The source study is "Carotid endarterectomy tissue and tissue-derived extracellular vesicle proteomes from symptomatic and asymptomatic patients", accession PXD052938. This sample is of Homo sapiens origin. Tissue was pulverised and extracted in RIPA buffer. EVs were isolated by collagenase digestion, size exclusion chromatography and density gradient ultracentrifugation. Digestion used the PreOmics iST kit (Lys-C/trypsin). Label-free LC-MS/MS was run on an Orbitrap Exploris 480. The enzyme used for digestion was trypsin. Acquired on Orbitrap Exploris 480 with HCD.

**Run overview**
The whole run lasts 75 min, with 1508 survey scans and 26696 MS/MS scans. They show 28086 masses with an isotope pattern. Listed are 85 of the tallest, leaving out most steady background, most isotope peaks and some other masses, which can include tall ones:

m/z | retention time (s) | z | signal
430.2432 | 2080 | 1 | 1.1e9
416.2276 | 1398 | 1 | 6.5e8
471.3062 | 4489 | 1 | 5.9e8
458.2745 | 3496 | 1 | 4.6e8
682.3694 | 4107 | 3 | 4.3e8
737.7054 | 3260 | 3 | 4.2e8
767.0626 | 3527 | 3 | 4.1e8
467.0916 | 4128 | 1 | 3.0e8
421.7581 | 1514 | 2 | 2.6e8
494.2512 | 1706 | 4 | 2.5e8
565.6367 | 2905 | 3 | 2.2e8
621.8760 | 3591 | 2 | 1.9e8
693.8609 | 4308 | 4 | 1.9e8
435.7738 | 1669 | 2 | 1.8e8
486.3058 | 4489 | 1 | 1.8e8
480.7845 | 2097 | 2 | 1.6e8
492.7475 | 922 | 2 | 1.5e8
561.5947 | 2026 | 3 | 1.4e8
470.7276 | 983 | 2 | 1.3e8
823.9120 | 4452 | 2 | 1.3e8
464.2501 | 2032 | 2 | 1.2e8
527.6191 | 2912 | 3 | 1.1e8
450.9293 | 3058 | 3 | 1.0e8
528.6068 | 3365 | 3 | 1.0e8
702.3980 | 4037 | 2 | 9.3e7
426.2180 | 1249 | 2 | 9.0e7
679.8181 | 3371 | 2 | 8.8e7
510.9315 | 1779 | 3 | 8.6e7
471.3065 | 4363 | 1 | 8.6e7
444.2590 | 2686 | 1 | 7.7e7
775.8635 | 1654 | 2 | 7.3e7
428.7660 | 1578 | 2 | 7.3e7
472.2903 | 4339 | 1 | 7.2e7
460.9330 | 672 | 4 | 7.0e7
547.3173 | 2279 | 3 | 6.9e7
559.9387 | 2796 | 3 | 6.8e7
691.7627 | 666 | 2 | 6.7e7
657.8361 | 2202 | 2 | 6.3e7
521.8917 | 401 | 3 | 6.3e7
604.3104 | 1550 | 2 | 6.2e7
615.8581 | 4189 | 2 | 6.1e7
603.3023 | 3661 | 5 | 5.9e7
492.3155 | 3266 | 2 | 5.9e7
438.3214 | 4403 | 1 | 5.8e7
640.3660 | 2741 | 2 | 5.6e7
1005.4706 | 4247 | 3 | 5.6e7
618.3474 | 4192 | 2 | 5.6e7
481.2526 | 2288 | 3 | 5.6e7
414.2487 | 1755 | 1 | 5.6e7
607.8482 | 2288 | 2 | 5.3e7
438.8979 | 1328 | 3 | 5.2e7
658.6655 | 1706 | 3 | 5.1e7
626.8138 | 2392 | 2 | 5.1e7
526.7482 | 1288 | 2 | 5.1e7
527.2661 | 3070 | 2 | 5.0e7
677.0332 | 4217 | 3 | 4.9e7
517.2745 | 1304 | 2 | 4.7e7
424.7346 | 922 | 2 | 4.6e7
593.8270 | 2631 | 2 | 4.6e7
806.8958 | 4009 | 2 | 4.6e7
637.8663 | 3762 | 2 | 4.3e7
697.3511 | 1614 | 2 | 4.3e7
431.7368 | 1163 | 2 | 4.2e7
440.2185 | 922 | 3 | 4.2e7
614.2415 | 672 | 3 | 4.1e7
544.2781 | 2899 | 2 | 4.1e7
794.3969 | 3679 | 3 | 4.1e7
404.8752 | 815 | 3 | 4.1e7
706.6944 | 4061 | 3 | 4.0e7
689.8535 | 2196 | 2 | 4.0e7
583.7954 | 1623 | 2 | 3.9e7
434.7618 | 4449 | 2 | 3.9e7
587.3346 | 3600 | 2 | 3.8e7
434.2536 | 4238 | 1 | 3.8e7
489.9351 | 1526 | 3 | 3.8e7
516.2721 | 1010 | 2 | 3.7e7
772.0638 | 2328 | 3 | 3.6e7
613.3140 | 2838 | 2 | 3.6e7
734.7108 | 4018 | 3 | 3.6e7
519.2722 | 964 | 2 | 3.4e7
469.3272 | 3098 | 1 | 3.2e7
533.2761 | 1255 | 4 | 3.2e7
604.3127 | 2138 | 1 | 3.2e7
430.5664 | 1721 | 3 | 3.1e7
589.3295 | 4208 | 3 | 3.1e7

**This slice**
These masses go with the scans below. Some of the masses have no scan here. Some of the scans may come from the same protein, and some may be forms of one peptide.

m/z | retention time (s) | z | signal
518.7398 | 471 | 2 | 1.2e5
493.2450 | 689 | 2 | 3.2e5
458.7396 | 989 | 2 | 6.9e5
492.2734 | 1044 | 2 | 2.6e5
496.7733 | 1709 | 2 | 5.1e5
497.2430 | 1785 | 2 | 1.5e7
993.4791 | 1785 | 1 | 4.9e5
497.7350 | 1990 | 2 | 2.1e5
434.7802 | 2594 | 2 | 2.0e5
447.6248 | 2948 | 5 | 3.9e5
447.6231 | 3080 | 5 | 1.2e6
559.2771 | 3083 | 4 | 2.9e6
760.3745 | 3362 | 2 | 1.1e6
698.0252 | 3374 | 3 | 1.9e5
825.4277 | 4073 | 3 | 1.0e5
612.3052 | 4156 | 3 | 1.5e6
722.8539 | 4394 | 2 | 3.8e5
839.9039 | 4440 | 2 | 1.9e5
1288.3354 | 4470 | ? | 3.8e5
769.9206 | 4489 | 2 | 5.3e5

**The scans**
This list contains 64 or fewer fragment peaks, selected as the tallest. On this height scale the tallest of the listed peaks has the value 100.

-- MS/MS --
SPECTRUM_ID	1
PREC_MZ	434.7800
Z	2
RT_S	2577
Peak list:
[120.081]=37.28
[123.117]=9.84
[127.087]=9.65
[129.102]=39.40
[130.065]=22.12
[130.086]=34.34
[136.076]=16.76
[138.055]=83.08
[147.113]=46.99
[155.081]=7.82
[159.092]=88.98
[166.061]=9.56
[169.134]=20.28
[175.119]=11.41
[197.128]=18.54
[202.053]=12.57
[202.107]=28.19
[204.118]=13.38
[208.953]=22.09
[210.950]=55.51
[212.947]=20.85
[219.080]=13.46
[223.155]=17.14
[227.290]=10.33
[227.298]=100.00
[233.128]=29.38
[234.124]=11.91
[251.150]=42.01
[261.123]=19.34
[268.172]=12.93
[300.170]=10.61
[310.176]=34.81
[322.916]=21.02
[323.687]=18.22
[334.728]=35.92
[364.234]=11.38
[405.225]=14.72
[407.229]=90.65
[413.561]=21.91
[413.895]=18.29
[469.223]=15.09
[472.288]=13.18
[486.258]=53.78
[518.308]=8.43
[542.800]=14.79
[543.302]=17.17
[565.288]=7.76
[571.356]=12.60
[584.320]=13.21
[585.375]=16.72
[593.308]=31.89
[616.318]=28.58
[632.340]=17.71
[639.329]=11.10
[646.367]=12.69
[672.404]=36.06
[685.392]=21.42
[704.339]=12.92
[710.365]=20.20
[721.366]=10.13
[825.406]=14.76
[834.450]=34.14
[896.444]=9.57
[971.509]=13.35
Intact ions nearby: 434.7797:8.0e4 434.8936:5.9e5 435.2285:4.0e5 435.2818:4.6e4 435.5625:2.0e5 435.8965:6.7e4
Peptide call: none found

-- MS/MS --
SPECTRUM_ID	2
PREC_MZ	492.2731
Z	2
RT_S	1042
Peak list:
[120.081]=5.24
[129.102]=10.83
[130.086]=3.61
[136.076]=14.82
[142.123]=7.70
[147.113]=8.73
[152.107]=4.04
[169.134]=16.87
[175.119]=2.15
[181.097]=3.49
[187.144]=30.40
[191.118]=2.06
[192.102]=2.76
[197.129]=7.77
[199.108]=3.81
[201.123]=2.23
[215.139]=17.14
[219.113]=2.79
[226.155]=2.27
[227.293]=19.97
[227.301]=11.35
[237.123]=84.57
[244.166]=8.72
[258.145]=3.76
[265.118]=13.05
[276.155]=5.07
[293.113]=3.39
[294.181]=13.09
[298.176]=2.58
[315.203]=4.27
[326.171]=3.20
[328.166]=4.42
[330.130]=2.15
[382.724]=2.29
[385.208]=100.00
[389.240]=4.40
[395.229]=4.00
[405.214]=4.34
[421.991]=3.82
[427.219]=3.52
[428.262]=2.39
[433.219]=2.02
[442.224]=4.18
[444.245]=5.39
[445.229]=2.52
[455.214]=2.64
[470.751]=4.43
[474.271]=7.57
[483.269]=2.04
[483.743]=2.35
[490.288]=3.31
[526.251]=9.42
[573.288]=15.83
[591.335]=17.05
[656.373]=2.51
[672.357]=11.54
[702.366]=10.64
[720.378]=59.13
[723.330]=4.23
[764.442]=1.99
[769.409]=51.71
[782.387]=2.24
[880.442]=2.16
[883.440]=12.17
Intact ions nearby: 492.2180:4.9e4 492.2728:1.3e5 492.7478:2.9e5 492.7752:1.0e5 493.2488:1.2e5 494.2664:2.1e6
Peptide call: LTPVEEAPK
Probability correct: 0.99
Other candidates: n/a
From: Rho GDP-dissociation inhibitor 1 (ARHGDIA, P52565) (or a close relative)
Annotated peaks:
147.113	y1
244.166	y2
315.203	y3
444.245	y4
573.288	y5
672.357	y6
769.409	y7
385.208	y7++
215.139	b2
129.102	y1-H2O
130.086	y1-NH3
226.155	y2-H2O
298.176	y3-NH3
427.219	y4-NH3
328.166	y6-NH3++
197.129	b2-H2O
294.181	b3-H2O
187.144	a2
483.269	parent-H2O++
181.097	int(TP-H2O)
199.108	int(TP)
326.171	int(PVE)
330.130	int(EEA)
455.214	int(PVEE)
526.251	int(PVEEA)

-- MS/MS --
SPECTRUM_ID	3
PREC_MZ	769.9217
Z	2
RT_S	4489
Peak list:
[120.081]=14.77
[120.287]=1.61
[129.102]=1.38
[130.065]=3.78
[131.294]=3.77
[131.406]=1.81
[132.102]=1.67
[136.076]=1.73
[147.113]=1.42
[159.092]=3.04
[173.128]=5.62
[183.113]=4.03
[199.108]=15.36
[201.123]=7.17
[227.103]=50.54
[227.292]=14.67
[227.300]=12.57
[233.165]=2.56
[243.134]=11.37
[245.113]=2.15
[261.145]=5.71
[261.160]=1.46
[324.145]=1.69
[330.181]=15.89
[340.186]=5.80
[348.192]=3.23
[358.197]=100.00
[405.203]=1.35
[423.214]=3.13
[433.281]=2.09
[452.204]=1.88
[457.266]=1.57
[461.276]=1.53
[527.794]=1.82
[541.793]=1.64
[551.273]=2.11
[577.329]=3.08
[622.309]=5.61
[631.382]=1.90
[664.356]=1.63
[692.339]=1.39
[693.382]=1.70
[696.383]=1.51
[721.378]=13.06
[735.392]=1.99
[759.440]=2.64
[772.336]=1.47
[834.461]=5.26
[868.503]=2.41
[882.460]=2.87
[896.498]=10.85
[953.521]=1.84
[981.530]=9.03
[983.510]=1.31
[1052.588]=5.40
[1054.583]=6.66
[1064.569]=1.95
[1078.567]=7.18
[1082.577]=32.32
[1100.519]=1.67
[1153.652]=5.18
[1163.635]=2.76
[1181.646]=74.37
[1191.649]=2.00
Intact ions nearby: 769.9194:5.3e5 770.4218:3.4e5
Peptide call: VTFLGLQHWVPEL
Probability correct: 0.99
Other candidates: n/a
From: Lactadherin (MFGE8, Q08431)
Annotated peaks:
132.102	y1
261.145	y2
358.197	y3
457.266	y4
1078.567	y9
1191.649	y10
201.123	b2
348.192	b3
461.276	b4
631.382	b6
759.440	b7
896.498	b8
1082.577	b9
541.793	b9++
1181.646	b10
243.134	y2-H2O
340.186	y3-H2O
183.113	b2-H2O
330.181	b3-H2O
1064.569	b9-H2O
1163.635	b10-H2O
173.128	a2
433.281	a4
868.503	a8
1054.583	a9
1153.652	a10
199.108	int(PE-CO)
227.103	int(PE)
233.165	int(FL-CO)
261.160	int(FL)
324.145	int(HW)
423.214	int(HWV)
452.204	int(QHW)
551.273	int(QHWV)
120.081	imm. F
159.092	imm. W

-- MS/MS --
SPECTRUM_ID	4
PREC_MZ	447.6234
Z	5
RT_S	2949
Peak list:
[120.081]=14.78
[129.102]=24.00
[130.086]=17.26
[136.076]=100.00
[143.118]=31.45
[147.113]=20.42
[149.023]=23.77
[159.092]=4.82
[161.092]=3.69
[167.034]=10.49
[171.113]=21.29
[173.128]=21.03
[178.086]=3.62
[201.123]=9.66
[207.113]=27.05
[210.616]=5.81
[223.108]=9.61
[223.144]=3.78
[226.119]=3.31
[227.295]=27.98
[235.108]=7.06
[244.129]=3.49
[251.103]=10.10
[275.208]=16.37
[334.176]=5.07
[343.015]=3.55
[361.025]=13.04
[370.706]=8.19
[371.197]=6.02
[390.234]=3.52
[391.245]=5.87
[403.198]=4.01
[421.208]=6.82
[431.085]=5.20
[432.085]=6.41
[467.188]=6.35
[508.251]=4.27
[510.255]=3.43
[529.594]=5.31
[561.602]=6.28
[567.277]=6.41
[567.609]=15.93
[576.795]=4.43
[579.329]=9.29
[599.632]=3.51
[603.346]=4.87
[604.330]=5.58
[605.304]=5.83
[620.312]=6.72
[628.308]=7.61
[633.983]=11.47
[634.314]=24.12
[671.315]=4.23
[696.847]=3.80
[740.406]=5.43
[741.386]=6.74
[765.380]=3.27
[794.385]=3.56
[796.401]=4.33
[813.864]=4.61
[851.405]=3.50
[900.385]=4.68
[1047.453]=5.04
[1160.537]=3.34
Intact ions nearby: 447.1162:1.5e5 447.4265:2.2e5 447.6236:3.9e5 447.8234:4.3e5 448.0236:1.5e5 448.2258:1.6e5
Peptide call: VAYSLNGHEFDFIHDVN(deam)KK
Probability correct: 0.90
Other candidates: n/a
From: Lactadherin (MFGE8, Q08431)
Annotated peaks:
147.113	y1
275.208	y2
390.234	y3
604.330	y5
741.386	y6
371.197	y6++
696.847	y11++
765.380	y12++
529.594	y13+++
567.609	y14+++
605.304	y15+++
634.314	y16+++
171.113	b2
334.176	b3
421.208	b4
129.102	y1-H2O
130.086	y1-NH3
403.198	b4-H2O
143.118	a2
173.128	int(SL-CO)
201.123	int(SL)
207.113	int(AY-CO)
223.108	int(YS-CO)
235.108	int(AY)
244.129	int(N(deam)K)
251.103	int(YS)
467.188	int(HDVN(deam))
120.081	imm. F
136.076	imm. Y

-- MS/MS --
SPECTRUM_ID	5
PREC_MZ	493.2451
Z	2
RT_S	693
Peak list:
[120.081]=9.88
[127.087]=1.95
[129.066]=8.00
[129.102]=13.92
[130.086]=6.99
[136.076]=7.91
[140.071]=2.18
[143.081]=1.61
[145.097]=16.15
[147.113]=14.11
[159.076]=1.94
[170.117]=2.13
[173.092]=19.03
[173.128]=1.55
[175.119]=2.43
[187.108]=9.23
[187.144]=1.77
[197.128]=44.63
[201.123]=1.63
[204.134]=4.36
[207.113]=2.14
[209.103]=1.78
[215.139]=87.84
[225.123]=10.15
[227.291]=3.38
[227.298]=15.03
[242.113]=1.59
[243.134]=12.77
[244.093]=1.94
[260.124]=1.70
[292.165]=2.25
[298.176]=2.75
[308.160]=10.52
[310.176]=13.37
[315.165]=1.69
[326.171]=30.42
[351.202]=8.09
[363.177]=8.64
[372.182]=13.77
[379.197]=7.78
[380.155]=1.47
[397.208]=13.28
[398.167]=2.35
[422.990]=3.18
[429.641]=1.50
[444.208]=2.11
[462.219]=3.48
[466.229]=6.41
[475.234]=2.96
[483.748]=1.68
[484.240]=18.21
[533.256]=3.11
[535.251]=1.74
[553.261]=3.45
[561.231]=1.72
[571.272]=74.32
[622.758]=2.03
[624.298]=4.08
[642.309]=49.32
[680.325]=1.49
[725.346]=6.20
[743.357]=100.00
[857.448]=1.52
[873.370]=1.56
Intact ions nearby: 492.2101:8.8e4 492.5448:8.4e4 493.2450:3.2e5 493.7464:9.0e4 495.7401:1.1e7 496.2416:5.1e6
Peptide call: Q(deam)ITASSSYK
Probability correct: 0.99
Other candidates: n/a
From: Lactadherin (MFGE8, Q08431)
Annotated peaks:
147.113	y1
310.176	y2
397.208	y3
484.240	y4
571.272	y5
642.309	y6
743.357	y7
372.182	y7++
243.134	b2
129.102	y1-H2O
130.086	y1-NH3
292.165	y2-H2O
379.197	y3-H2O
466.229	y4-H2O
553.261	y5-H2O
624.298	y6-H2O
725.346	y7-H2O
363.177	y7-H2O++
225.123	b2-H2O
326.171	b3-H2O
215.139	a2
145.097	int(TA-CO)
159.076	int(AS)
173.092	int(TA)
242.113	int(TAS-H2O)
260.124	int(TAS)
136.076	imm. Y

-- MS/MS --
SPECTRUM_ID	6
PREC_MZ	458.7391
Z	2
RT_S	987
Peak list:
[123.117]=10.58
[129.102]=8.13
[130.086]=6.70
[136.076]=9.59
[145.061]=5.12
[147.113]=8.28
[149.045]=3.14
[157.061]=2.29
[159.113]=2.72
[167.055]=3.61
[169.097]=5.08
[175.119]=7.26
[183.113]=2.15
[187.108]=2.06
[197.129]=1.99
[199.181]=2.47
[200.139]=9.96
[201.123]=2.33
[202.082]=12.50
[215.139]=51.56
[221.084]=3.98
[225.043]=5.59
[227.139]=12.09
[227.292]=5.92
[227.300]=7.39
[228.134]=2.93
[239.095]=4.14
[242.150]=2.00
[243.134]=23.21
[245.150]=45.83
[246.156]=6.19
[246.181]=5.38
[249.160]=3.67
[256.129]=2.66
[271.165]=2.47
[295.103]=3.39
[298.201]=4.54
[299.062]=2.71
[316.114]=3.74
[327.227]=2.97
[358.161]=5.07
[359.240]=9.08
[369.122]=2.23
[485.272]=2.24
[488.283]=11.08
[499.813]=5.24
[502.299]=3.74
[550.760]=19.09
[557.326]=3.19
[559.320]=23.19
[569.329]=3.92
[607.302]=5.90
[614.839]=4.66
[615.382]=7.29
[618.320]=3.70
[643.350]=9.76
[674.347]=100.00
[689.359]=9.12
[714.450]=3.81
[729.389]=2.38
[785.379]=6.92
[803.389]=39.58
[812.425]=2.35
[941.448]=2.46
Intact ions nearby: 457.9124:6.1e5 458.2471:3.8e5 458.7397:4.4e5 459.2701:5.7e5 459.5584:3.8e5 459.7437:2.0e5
Peptide call: LQ(deam)DAEIAR
Probability correct: 0.99
Other candidates: n/a
From: Protein S100-A6 (S100A6, P06703)
Annotated peaks:
175.119	y1
246.156	y2
359.240	y3
488.283	y4
559.320	y5
674.347	y6
803.389	y7
243.134	b2
358.161	b3
785.379	y7-H2O
215.139	a2
316.114	int(Q(deam)DA)

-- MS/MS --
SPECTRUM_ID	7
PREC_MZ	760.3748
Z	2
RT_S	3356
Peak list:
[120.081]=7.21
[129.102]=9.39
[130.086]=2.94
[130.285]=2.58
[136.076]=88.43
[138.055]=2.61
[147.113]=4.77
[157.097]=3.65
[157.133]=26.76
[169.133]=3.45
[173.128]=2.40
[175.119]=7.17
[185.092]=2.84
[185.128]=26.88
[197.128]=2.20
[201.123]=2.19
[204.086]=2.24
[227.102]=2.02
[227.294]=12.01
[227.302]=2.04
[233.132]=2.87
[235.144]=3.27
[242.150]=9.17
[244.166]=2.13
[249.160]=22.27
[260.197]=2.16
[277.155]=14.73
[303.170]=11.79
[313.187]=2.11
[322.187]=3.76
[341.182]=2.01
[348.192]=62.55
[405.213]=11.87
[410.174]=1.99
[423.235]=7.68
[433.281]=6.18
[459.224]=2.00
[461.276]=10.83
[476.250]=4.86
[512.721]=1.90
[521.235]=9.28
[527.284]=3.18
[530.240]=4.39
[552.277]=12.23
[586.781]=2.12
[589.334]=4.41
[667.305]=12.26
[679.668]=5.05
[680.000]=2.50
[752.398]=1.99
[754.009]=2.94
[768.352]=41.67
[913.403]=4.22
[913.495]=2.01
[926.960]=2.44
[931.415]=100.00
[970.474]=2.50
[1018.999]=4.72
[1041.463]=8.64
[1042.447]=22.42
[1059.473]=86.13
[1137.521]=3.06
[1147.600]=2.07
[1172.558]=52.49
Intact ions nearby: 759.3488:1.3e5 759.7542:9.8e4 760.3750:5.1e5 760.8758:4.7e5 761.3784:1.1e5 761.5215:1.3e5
Peptide call: ALYLQYTDETFR
Probability correct: 0.99
Other candidates: n/a
From: Ceruloplasmin (CP, P00450)
Annotated peaks:
175.119	y1
322.187	y2
423.235	y3
552.277	y4
667.305	y5
768.352	y6
931.415	y7
1059.473	y8
530.240	y8++
1172.558	y9
586.781	y9++
185.128	b2
348.192	b3
461.276	b4
589.334	b5
752.398	b6
913.403	y7-H2O
1041.463	y8-H2O
1042.447	y8-NH3
521.235	y8-H2O++
157.133	a2
433.281	a4
242.150	int(LQ)
249.160	int(LY-CO)
277.155	int(LY)
405.213	int(YLQ)
120.081	imm. F
136.076	imm. Y

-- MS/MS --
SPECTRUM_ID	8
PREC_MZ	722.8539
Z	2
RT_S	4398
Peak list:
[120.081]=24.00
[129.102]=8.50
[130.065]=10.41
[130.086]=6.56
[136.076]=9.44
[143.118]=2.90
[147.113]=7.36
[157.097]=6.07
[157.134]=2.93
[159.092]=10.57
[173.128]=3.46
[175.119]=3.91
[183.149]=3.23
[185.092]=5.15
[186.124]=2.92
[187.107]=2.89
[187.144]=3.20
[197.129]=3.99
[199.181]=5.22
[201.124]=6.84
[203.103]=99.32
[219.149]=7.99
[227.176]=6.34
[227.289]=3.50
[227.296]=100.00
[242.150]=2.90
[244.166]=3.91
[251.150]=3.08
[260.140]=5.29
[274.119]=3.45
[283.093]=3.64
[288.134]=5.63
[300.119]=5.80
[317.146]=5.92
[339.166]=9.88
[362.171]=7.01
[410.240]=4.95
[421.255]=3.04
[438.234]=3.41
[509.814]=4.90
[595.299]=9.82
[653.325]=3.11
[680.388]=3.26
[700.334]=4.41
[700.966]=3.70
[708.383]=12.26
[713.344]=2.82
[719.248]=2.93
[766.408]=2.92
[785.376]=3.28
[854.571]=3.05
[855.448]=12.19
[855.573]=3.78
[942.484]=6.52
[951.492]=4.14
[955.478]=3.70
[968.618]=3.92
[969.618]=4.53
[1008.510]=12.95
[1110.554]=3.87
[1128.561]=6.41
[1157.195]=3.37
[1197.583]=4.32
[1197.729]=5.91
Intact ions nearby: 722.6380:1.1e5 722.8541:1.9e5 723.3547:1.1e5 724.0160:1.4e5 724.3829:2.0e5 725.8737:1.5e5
Peptide call: TWGLHLFSWNPS
Probability correct: 0.99
Other candidates: n/a
From: Lactadherin (MFGE8, Q08431)
Annotated peaks:
203.103	y2
317.146	y3
288.134	b2
595.299	b5
708.383	b6
855.448	b7
942.484	b8
1128.561	b9
185.092	y2-H2O
300.119	y3-NH3
1110.554	b9-H2O
260.140	a2
680.388	a6
421.255	int(GLHL)
120.081	imm. F
159.092	imm. W

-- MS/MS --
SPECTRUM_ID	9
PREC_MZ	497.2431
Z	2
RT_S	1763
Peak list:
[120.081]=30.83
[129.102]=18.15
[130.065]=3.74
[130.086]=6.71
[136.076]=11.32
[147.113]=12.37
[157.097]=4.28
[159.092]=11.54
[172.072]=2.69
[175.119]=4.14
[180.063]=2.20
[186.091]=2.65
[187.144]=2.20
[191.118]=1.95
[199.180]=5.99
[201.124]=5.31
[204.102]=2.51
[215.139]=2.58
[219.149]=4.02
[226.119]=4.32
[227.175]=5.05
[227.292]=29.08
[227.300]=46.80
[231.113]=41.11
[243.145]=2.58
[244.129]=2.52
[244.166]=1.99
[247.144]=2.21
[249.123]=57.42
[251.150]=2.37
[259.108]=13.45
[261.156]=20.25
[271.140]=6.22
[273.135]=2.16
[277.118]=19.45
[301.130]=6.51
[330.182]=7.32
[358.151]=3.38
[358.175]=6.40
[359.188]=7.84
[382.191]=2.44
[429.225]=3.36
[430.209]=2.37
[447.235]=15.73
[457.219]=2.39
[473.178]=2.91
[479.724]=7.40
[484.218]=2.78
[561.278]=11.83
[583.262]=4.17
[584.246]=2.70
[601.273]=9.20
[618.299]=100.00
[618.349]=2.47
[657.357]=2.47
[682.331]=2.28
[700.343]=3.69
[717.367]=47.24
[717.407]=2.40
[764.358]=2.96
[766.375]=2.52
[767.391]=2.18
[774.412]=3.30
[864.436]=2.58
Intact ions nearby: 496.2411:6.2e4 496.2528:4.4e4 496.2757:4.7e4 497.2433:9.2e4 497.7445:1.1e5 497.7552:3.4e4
Peptide call: EFVGNWNK
Probability correct: 0.99
Other candidates: n/a
From: Lactadherin (MFGE8, Q08431)
Annotated peaks:
147.113	y1
261.156	y2
447.235	y3
561.278	y4
618.299	y5
717.367	y6
359.188	y6++
864.436	y7
277.118	b2
129.102	y1-H2O
130.086	y1-NH3
243.145	y2-H2O
244.129	y2-NH3
429.225	y3-H2O
430.209	y3-NH3
601.273	y5-NH3
700.343	y6-NH3
259.108	b2-H2O
358.175	b3-H2O
249.123	a2
157.097	int(VG)
172.072	int(GN)
219.149	int(FV-CO)
247.144	int(FV)
271.140	int(VGN)
273.135	int(NW-CO)
301.130	int(NW)
358.151	int(GNW)
457.219	int(VGNW)
120.081	imm. F
159.092	imm. W

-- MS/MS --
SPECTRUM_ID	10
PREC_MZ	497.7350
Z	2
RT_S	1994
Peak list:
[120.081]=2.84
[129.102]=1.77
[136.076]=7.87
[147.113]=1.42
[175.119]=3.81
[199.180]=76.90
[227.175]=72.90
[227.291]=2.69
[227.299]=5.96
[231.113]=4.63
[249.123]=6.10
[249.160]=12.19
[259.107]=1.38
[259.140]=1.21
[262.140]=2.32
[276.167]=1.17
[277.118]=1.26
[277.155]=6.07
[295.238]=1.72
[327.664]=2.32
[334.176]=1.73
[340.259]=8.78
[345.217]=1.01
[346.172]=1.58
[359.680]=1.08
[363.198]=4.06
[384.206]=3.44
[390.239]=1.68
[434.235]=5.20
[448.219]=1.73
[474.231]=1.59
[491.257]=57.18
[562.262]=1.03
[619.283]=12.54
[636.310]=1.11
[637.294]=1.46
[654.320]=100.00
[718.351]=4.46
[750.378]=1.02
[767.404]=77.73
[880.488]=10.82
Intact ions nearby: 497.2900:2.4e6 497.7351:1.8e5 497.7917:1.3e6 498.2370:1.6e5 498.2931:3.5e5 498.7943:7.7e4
Against scan 9, this peptide measures about 0.98 Da heavier. Shared peaks include that scan's b2 and y1. Shifted by that mass: that scan's y2 to 262.140, y3 to 448.219, y4 to 562.262, y5 to 619.283, y6 to 718.351.
Peptide call: EFVGNWN(deam)K
Probability correct: 0.90
Other candidates: n/a
From: Lactadherin (MFGE8, Q08431)
Annotated peaks:
147.113	y1
262.140	y2
448.219	y3
562.262	y4
619.283	y5
718.351	y6
359.680	y6++
277.118	b2
129.102	y1-H2O
259.107	b2-H2O
249.123	a2
120.081	imm. F

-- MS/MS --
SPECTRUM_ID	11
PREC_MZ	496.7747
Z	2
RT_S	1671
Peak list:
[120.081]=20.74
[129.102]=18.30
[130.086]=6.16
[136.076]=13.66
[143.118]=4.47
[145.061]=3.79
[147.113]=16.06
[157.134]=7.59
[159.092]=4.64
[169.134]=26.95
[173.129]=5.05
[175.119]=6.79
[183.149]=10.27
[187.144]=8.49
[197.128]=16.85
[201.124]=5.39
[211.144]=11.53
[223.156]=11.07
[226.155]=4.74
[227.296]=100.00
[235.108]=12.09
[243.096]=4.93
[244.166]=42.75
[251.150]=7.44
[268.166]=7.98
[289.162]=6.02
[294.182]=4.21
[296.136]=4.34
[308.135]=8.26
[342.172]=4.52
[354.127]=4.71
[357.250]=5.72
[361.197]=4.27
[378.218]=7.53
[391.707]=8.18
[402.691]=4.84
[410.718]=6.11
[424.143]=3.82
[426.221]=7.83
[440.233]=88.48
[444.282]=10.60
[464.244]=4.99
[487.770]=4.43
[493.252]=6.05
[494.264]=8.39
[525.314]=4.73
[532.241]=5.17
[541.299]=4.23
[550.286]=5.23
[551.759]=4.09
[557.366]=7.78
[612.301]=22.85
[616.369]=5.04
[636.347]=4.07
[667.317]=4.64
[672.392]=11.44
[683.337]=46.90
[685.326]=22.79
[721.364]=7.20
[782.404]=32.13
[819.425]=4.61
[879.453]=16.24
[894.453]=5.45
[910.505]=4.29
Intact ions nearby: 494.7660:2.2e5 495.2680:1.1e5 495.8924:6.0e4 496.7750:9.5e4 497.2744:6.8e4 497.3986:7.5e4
Peptide call: LPVAWHNR
Probability correct: 0.99
Other candidates: n/a
From: Lactadherin (MFGE8, Q08431)
Annotated peaks:
175.119	y1
289.162	y2
426.221	y3
612.301	y4
683.337	y5
342.172	y5++
782.404	y6
391.707	y6++
879.453	y7
440.233	y7++
211.144	b2
183.149	a2
487.770	parent-H2O++
268.166	int(PVA)
159.092	imm. W

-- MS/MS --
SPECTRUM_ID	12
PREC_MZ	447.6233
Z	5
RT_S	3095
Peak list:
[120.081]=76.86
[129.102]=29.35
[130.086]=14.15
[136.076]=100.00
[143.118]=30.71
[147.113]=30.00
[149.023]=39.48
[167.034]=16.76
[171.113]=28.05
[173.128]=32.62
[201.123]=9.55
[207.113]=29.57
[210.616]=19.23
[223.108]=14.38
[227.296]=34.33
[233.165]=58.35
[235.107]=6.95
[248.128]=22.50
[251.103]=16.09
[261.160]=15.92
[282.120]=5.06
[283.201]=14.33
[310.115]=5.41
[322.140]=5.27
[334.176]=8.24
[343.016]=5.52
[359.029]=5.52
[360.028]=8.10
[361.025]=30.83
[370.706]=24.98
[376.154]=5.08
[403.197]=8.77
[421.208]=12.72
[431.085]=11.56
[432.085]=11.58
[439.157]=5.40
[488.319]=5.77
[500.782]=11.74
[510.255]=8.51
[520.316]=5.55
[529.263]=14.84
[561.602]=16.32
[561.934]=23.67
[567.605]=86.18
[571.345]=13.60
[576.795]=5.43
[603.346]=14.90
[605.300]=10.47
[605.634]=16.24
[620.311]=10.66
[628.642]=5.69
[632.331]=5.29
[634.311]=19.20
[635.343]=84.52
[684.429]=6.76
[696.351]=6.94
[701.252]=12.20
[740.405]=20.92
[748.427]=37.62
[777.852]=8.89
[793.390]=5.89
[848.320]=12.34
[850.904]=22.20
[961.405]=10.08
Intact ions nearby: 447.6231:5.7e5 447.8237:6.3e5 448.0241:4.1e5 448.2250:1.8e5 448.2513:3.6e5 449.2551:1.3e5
Same precursor as scan 4, but 2 min later. A modification may sit on another residue here, which would move the fragments between the two sites. The peaks in common include scan 4's b2, b3, b4, y1, y14+++, y15+++ and y16+++.
Peptide call: VAYSLN(deam)GHEFDFIHDVNKK
Probability correct: 0.98
Other candidates: n/a
From: Lactadherin (MFGE8, Q08431)
Annotated peaks:
147.113	y1
488.319	y4
603.346	y5
740.405	y6
370.706	y6++
500.782	y8++
696.351	y11++
510.255	y12+++
793.390	y13++
529.263	y13+++
850.904	y14++
567.605	y14+++
605.300	y15+++
634.311	y16+++
171.113	b2
334.176	b3
421.208	b4
129.102	y1-H2O
130.086	y1-NH3
403.197	b4-H2O
143.118	a2
173.128	int(SL-CO)
201.123	int(SL)
207.113	int(AY-CO)
223.108	int(YS-CO)
233.165	int(FI-CO)
235.107	int(AY)
251.103	int(YS)
261.160	int(FI)
310.115	int(N(deam)GH)
322.140	int(AYS)
439.157	int(N(deam)GHE)
120.081	imm. F
136.076	imm. Y
605.634	y15+++ iso1

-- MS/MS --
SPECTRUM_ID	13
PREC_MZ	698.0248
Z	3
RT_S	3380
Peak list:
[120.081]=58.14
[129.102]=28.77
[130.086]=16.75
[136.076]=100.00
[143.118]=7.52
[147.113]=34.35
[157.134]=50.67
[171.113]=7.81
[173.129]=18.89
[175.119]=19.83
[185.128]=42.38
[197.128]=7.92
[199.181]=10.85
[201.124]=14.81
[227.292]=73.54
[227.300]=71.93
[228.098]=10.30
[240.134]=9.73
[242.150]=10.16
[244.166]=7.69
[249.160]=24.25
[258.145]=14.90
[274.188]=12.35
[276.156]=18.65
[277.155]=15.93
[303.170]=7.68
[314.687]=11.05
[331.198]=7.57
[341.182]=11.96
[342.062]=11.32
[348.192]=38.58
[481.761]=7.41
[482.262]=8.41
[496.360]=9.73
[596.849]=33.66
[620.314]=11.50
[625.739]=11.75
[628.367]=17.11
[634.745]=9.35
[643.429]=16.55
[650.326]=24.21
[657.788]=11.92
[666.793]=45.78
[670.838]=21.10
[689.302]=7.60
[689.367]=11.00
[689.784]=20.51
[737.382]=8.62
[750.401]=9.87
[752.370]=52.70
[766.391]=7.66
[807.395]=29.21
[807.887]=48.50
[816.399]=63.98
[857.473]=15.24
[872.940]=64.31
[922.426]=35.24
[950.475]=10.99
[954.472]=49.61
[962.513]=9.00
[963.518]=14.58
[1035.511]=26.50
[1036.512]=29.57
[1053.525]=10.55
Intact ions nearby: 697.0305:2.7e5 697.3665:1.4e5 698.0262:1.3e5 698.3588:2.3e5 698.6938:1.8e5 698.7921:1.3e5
Against scan 7, this peptide measures about 572.32 Da heavier. The peaks in common include scan 7's b2 and b3. Moved by the same mass, divided by the ion's charge: that scan's y8++ to 816.399 (y13++ here), y9++ to 872.940 (y14++ here).
Peptide call: ALYLQYTDETFRTTIEK
Probability correct: 0.99
Other candidates: n/a
From: Ceruloplasmin (CP, P00450)
Annotated peaks:
147.113	y1
276.156	y2
620.314	y10++
670.838	y11++
752.370	y12++
816.399	y13++
872.940	y14++
954.472	y15++
185.128	b2
348.192	b3
129.102	y1-H2O
130.086	y1-NH3
258.145	y2-H2O
807.395	y13-H2O++
807.887	y13-NH3++
157.134	a2
242.150	int(LQ)
249.160	int(LY-CO)
277.155	int(LY)
120.081	imm. F
136.076	imm. Y

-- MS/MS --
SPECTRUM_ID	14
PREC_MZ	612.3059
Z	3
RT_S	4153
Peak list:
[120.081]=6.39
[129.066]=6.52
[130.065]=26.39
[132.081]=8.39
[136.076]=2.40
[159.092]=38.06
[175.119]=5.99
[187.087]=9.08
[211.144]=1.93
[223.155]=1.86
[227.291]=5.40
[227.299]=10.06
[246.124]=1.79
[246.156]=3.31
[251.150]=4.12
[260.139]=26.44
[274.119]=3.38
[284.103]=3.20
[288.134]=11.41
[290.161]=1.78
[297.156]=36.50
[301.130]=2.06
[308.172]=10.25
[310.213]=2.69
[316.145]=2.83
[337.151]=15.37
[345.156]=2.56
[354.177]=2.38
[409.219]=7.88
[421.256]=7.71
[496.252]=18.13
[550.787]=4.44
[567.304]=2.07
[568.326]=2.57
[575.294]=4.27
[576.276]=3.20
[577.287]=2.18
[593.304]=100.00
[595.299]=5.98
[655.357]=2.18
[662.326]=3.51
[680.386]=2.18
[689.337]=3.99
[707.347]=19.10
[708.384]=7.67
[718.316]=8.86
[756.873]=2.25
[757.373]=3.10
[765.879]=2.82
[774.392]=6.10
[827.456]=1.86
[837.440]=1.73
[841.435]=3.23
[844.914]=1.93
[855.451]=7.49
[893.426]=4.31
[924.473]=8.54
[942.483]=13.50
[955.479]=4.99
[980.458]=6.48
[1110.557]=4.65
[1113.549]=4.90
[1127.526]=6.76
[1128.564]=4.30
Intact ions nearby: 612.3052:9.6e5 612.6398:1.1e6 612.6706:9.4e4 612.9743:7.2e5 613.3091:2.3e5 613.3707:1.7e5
Compared with scan 8, the neutral mass is about 390.20 Da heavier. Shared peaks include scan 8's b2, b5, b6, b7, b8 and b9. Moved by the same mass: scan 8's y2 to 593.304 (y5 here), y3 to 707.347 (y6 here).
Peptide call: TWGLHLFSWNPSYAR
Probability correct: 0.99
Other candidates: n/a
From: Lactadherin (MFGE8, Q08431)
Annotated peaks:
175.119	y1
246.156	y2
409.219	y3
496.252	y4
593.304	y5
297.156	y5++
707.347	y6
354.177	y6++
893.426	y7
980.458	y8
1127.526	y9
689.337	y11++
774.392	y13++
288.134	b2
345.156	b3
595.299	b5
708.384	b6
855.451	b7
942.483	b8
1128.564	b9
575.294	y5-H2O
576.276	y5-NH3
765.879	y13-NH3++
577.287	b5-H2O
837.440	b7-H2O
924.473	b8-H2O
1110.557	b9-H2O
260.139	a2
567.304	a5
680.386	a6
827.456	a7
223.155	int(LH-CO)
246.124	int(SW-CO)
251.150	int(LH)
274.119	int(SW)
301.130	int(WN)
308.172	int(GLH)
421.256	int(GLHL)
120.081	imm. F
136.076	imm. Y
159.092	imm. W

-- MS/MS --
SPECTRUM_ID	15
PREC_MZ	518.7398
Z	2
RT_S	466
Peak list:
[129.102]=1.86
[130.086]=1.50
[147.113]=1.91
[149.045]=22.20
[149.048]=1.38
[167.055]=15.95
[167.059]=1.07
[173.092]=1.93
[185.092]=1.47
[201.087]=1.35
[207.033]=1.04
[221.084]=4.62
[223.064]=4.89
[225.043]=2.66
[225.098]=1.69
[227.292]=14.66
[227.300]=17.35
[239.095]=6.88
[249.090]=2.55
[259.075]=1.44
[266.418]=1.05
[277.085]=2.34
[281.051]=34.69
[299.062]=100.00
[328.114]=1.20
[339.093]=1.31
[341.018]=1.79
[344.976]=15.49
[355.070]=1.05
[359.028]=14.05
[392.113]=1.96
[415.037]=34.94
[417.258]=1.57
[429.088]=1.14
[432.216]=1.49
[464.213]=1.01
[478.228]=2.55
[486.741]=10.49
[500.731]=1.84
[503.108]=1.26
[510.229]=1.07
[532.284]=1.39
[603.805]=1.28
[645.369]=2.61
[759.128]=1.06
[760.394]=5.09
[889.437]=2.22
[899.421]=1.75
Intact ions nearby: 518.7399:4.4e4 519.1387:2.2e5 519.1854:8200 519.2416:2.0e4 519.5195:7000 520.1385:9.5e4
Peptide call: M(ox)EDLDRNK
Probability correct: 0.90
Other candidates: n/a
From: Protein S100-A6 (S100A6, P06703)
Annotated peaks:
147.113	y1
417.258	y3
532.284	y4
645.369	y5
760.394	y6
889.437	y7
277.085	b2
392.113	b3
129.102	y1-H2O
130.086	y1-NH3
259.075	b2-H2O
328.114	b3-CH4SO
249.090	a2
486.741	parent-CH4SO++
510.229	parent-NH3++

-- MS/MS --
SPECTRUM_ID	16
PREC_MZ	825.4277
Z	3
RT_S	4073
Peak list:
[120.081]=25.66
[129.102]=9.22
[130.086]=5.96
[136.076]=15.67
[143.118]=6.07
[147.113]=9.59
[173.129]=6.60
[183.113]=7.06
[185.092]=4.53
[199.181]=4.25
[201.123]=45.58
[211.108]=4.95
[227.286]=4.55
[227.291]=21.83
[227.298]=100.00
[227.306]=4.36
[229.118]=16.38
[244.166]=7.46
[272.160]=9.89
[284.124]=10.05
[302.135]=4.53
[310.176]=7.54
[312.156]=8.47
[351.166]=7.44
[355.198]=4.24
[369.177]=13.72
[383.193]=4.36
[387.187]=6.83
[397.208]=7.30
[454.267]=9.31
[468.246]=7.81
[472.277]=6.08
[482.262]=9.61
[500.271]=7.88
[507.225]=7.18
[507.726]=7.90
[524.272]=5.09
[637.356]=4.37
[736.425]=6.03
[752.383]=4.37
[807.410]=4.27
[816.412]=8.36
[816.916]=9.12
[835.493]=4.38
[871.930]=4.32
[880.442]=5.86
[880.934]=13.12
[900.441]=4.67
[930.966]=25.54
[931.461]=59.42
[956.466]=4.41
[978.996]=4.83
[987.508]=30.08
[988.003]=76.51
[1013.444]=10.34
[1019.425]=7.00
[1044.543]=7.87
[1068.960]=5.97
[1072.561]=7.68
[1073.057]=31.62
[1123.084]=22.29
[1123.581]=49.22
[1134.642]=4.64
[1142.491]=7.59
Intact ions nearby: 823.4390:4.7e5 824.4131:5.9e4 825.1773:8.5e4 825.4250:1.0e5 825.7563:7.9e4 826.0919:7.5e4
Peptide call: EVTGIITQGARN(deam)FGSVQFVASYK isolated at M+1
Probability correct: 0.70
Other candidates: EVTGIITQGARNFGSVQ(deam)FVASYK isolated at M+1 - 0.20
From: Lactadherin (MFGE8, Q08431)
Annotated peaks, assuming the first:
147.113	y1
310.176	y2
397.208	y3
468.246	y4
752.383	y13++
930.966	y17++
987.508	y18++
1072.561	y20++
1123.084	y21++
229.118	b2
387.187	b4
500.271	b5
129.102	y1-H2O
130.086	y1-NH3
978.996	y18-NH3++
211.108	b2-H2O
312.156	b3-H2O
369.177	b4-H2O
482.262	b5-H2O
201.123	a2
472.277	a5
272.160	int(TGI)
120.081	imm. F
136.076	imm. Y
931.461	y17++ iso1
988.003	y18++ iso1
1073.057	y20++ iso1
1123.581	y21++ iso1

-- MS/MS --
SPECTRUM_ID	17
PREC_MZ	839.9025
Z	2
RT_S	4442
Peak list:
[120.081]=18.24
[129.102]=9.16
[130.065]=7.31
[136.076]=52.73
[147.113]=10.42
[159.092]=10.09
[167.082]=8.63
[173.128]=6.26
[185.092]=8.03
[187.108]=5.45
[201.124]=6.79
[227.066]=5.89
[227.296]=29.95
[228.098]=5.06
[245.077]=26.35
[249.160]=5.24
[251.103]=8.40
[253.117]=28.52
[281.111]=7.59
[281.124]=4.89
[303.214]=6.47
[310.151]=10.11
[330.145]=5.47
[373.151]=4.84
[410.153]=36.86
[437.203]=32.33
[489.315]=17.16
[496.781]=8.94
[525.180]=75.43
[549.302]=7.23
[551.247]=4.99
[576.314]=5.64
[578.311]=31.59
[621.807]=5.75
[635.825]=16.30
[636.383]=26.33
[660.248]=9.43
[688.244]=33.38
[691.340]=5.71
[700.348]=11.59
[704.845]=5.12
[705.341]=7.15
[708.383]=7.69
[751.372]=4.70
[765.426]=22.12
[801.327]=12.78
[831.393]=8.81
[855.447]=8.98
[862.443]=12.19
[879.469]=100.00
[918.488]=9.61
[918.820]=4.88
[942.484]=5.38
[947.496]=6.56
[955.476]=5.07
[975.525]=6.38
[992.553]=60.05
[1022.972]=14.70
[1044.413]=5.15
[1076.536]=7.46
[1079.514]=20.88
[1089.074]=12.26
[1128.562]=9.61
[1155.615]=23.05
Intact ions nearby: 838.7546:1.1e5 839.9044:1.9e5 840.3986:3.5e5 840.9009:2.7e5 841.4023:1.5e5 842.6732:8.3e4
Relative to scan 14, the neutral mass is about 156.11 Da lighter. Shared peaks include scan 14's b6, b7, b8 and b9. Shifted by that mass: that scan's y3 to 253.117 (y2 here), y5 to 437.203 (y4 here), y6 to 551.247 (y5 here).
Peptide call: TWGLHLFSWNPSYA
Probability correct: 0.75
Other candidates: n/a
From: Lactadherin (MFGE8, Q08431), if the peptide is right
Annotated peaks:
253.117	y2
437.203	y4
551.247	y5
708.383	b6
855.447	b7
942.484	b8
1128.562	b9
621.807	b10++
704.845	b12-H2O++
705.341	b12-NH3++
831.393	parent-NH3++
120.081	imm. F
136.076	imm. Y
159.092	imm. W

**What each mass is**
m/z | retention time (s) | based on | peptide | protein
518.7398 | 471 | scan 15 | M(ox)EDLDRNK | S100A6
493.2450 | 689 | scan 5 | Q(deam)ITASSSYK | MFGE8
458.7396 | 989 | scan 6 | LQ(deam)DAEIAR | S100A6
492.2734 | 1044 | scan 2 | LTPVEEAPK | ARHGDIA (or a close relative)
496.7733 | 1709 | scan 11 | LPVAWHNR | MFGE8
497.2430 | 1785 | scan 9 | EFVGNWNK | MFGE8
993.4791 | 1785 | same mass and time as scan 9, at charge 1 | EFVGNWNK | MFGE8
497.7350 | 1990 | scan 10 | EFVGNWN(deam)K | MFGE8
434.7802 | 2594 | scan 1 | unknown | -
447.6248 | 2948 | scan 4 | VAYSLNGHEFDFIHDVN(deam)KK | MFGE8
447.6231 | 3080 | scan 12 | VAYSLN(deam)GHEFDFIHDVNKK | MFGE8
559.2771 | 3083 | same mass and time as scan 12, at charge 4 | VAYSLN(deam)GHEFDFIHDVNKK | MFGE8
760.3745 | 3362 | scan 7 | ALYLQYTDETFR | CP
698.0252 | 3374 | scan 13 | ALYLQYTDETFRTTIEK | CP
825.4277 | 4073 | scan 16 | EVTGIITQGARN(deam)FGSVQFVASYK isolated at M+1 (uncertain) | MFGE8
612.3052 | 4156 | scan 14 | TWGLHLFSWNPSYAR | MFGE8
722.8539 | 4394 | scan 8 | TWGLHLFSWNPS | MFGE8
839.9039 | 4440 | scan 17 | TWGLHLFSWNPSYA (uncertain) | MFGE8, if the peptide is right
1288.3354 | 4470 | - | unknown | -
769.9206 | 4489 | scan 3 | VTFLGLQHWVPEL | MFGE8

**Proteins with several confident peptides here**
- Scans 3, 4, 5, 8, 9, 10, 11, 12, 14 and 16: 8 peptides of Lactadherin (MFGE8, Q08431). These scans cover residues 93-105, 160-178, 181-188, 245-268, 298-320 and 370-377 of its 387 residues. Scan 17 may belong here too.
- Scans 6 and 15: 2 peptides of Protein S100-A6 (S100A6, P06703). These scans cover residues 48-55 and 57-64 of its 90 residues.
- Scans 7 and 13: 2 peptides of Ceruloplasmin (CP, P00450). These scans cover residues 70-86 of its 1065 residues.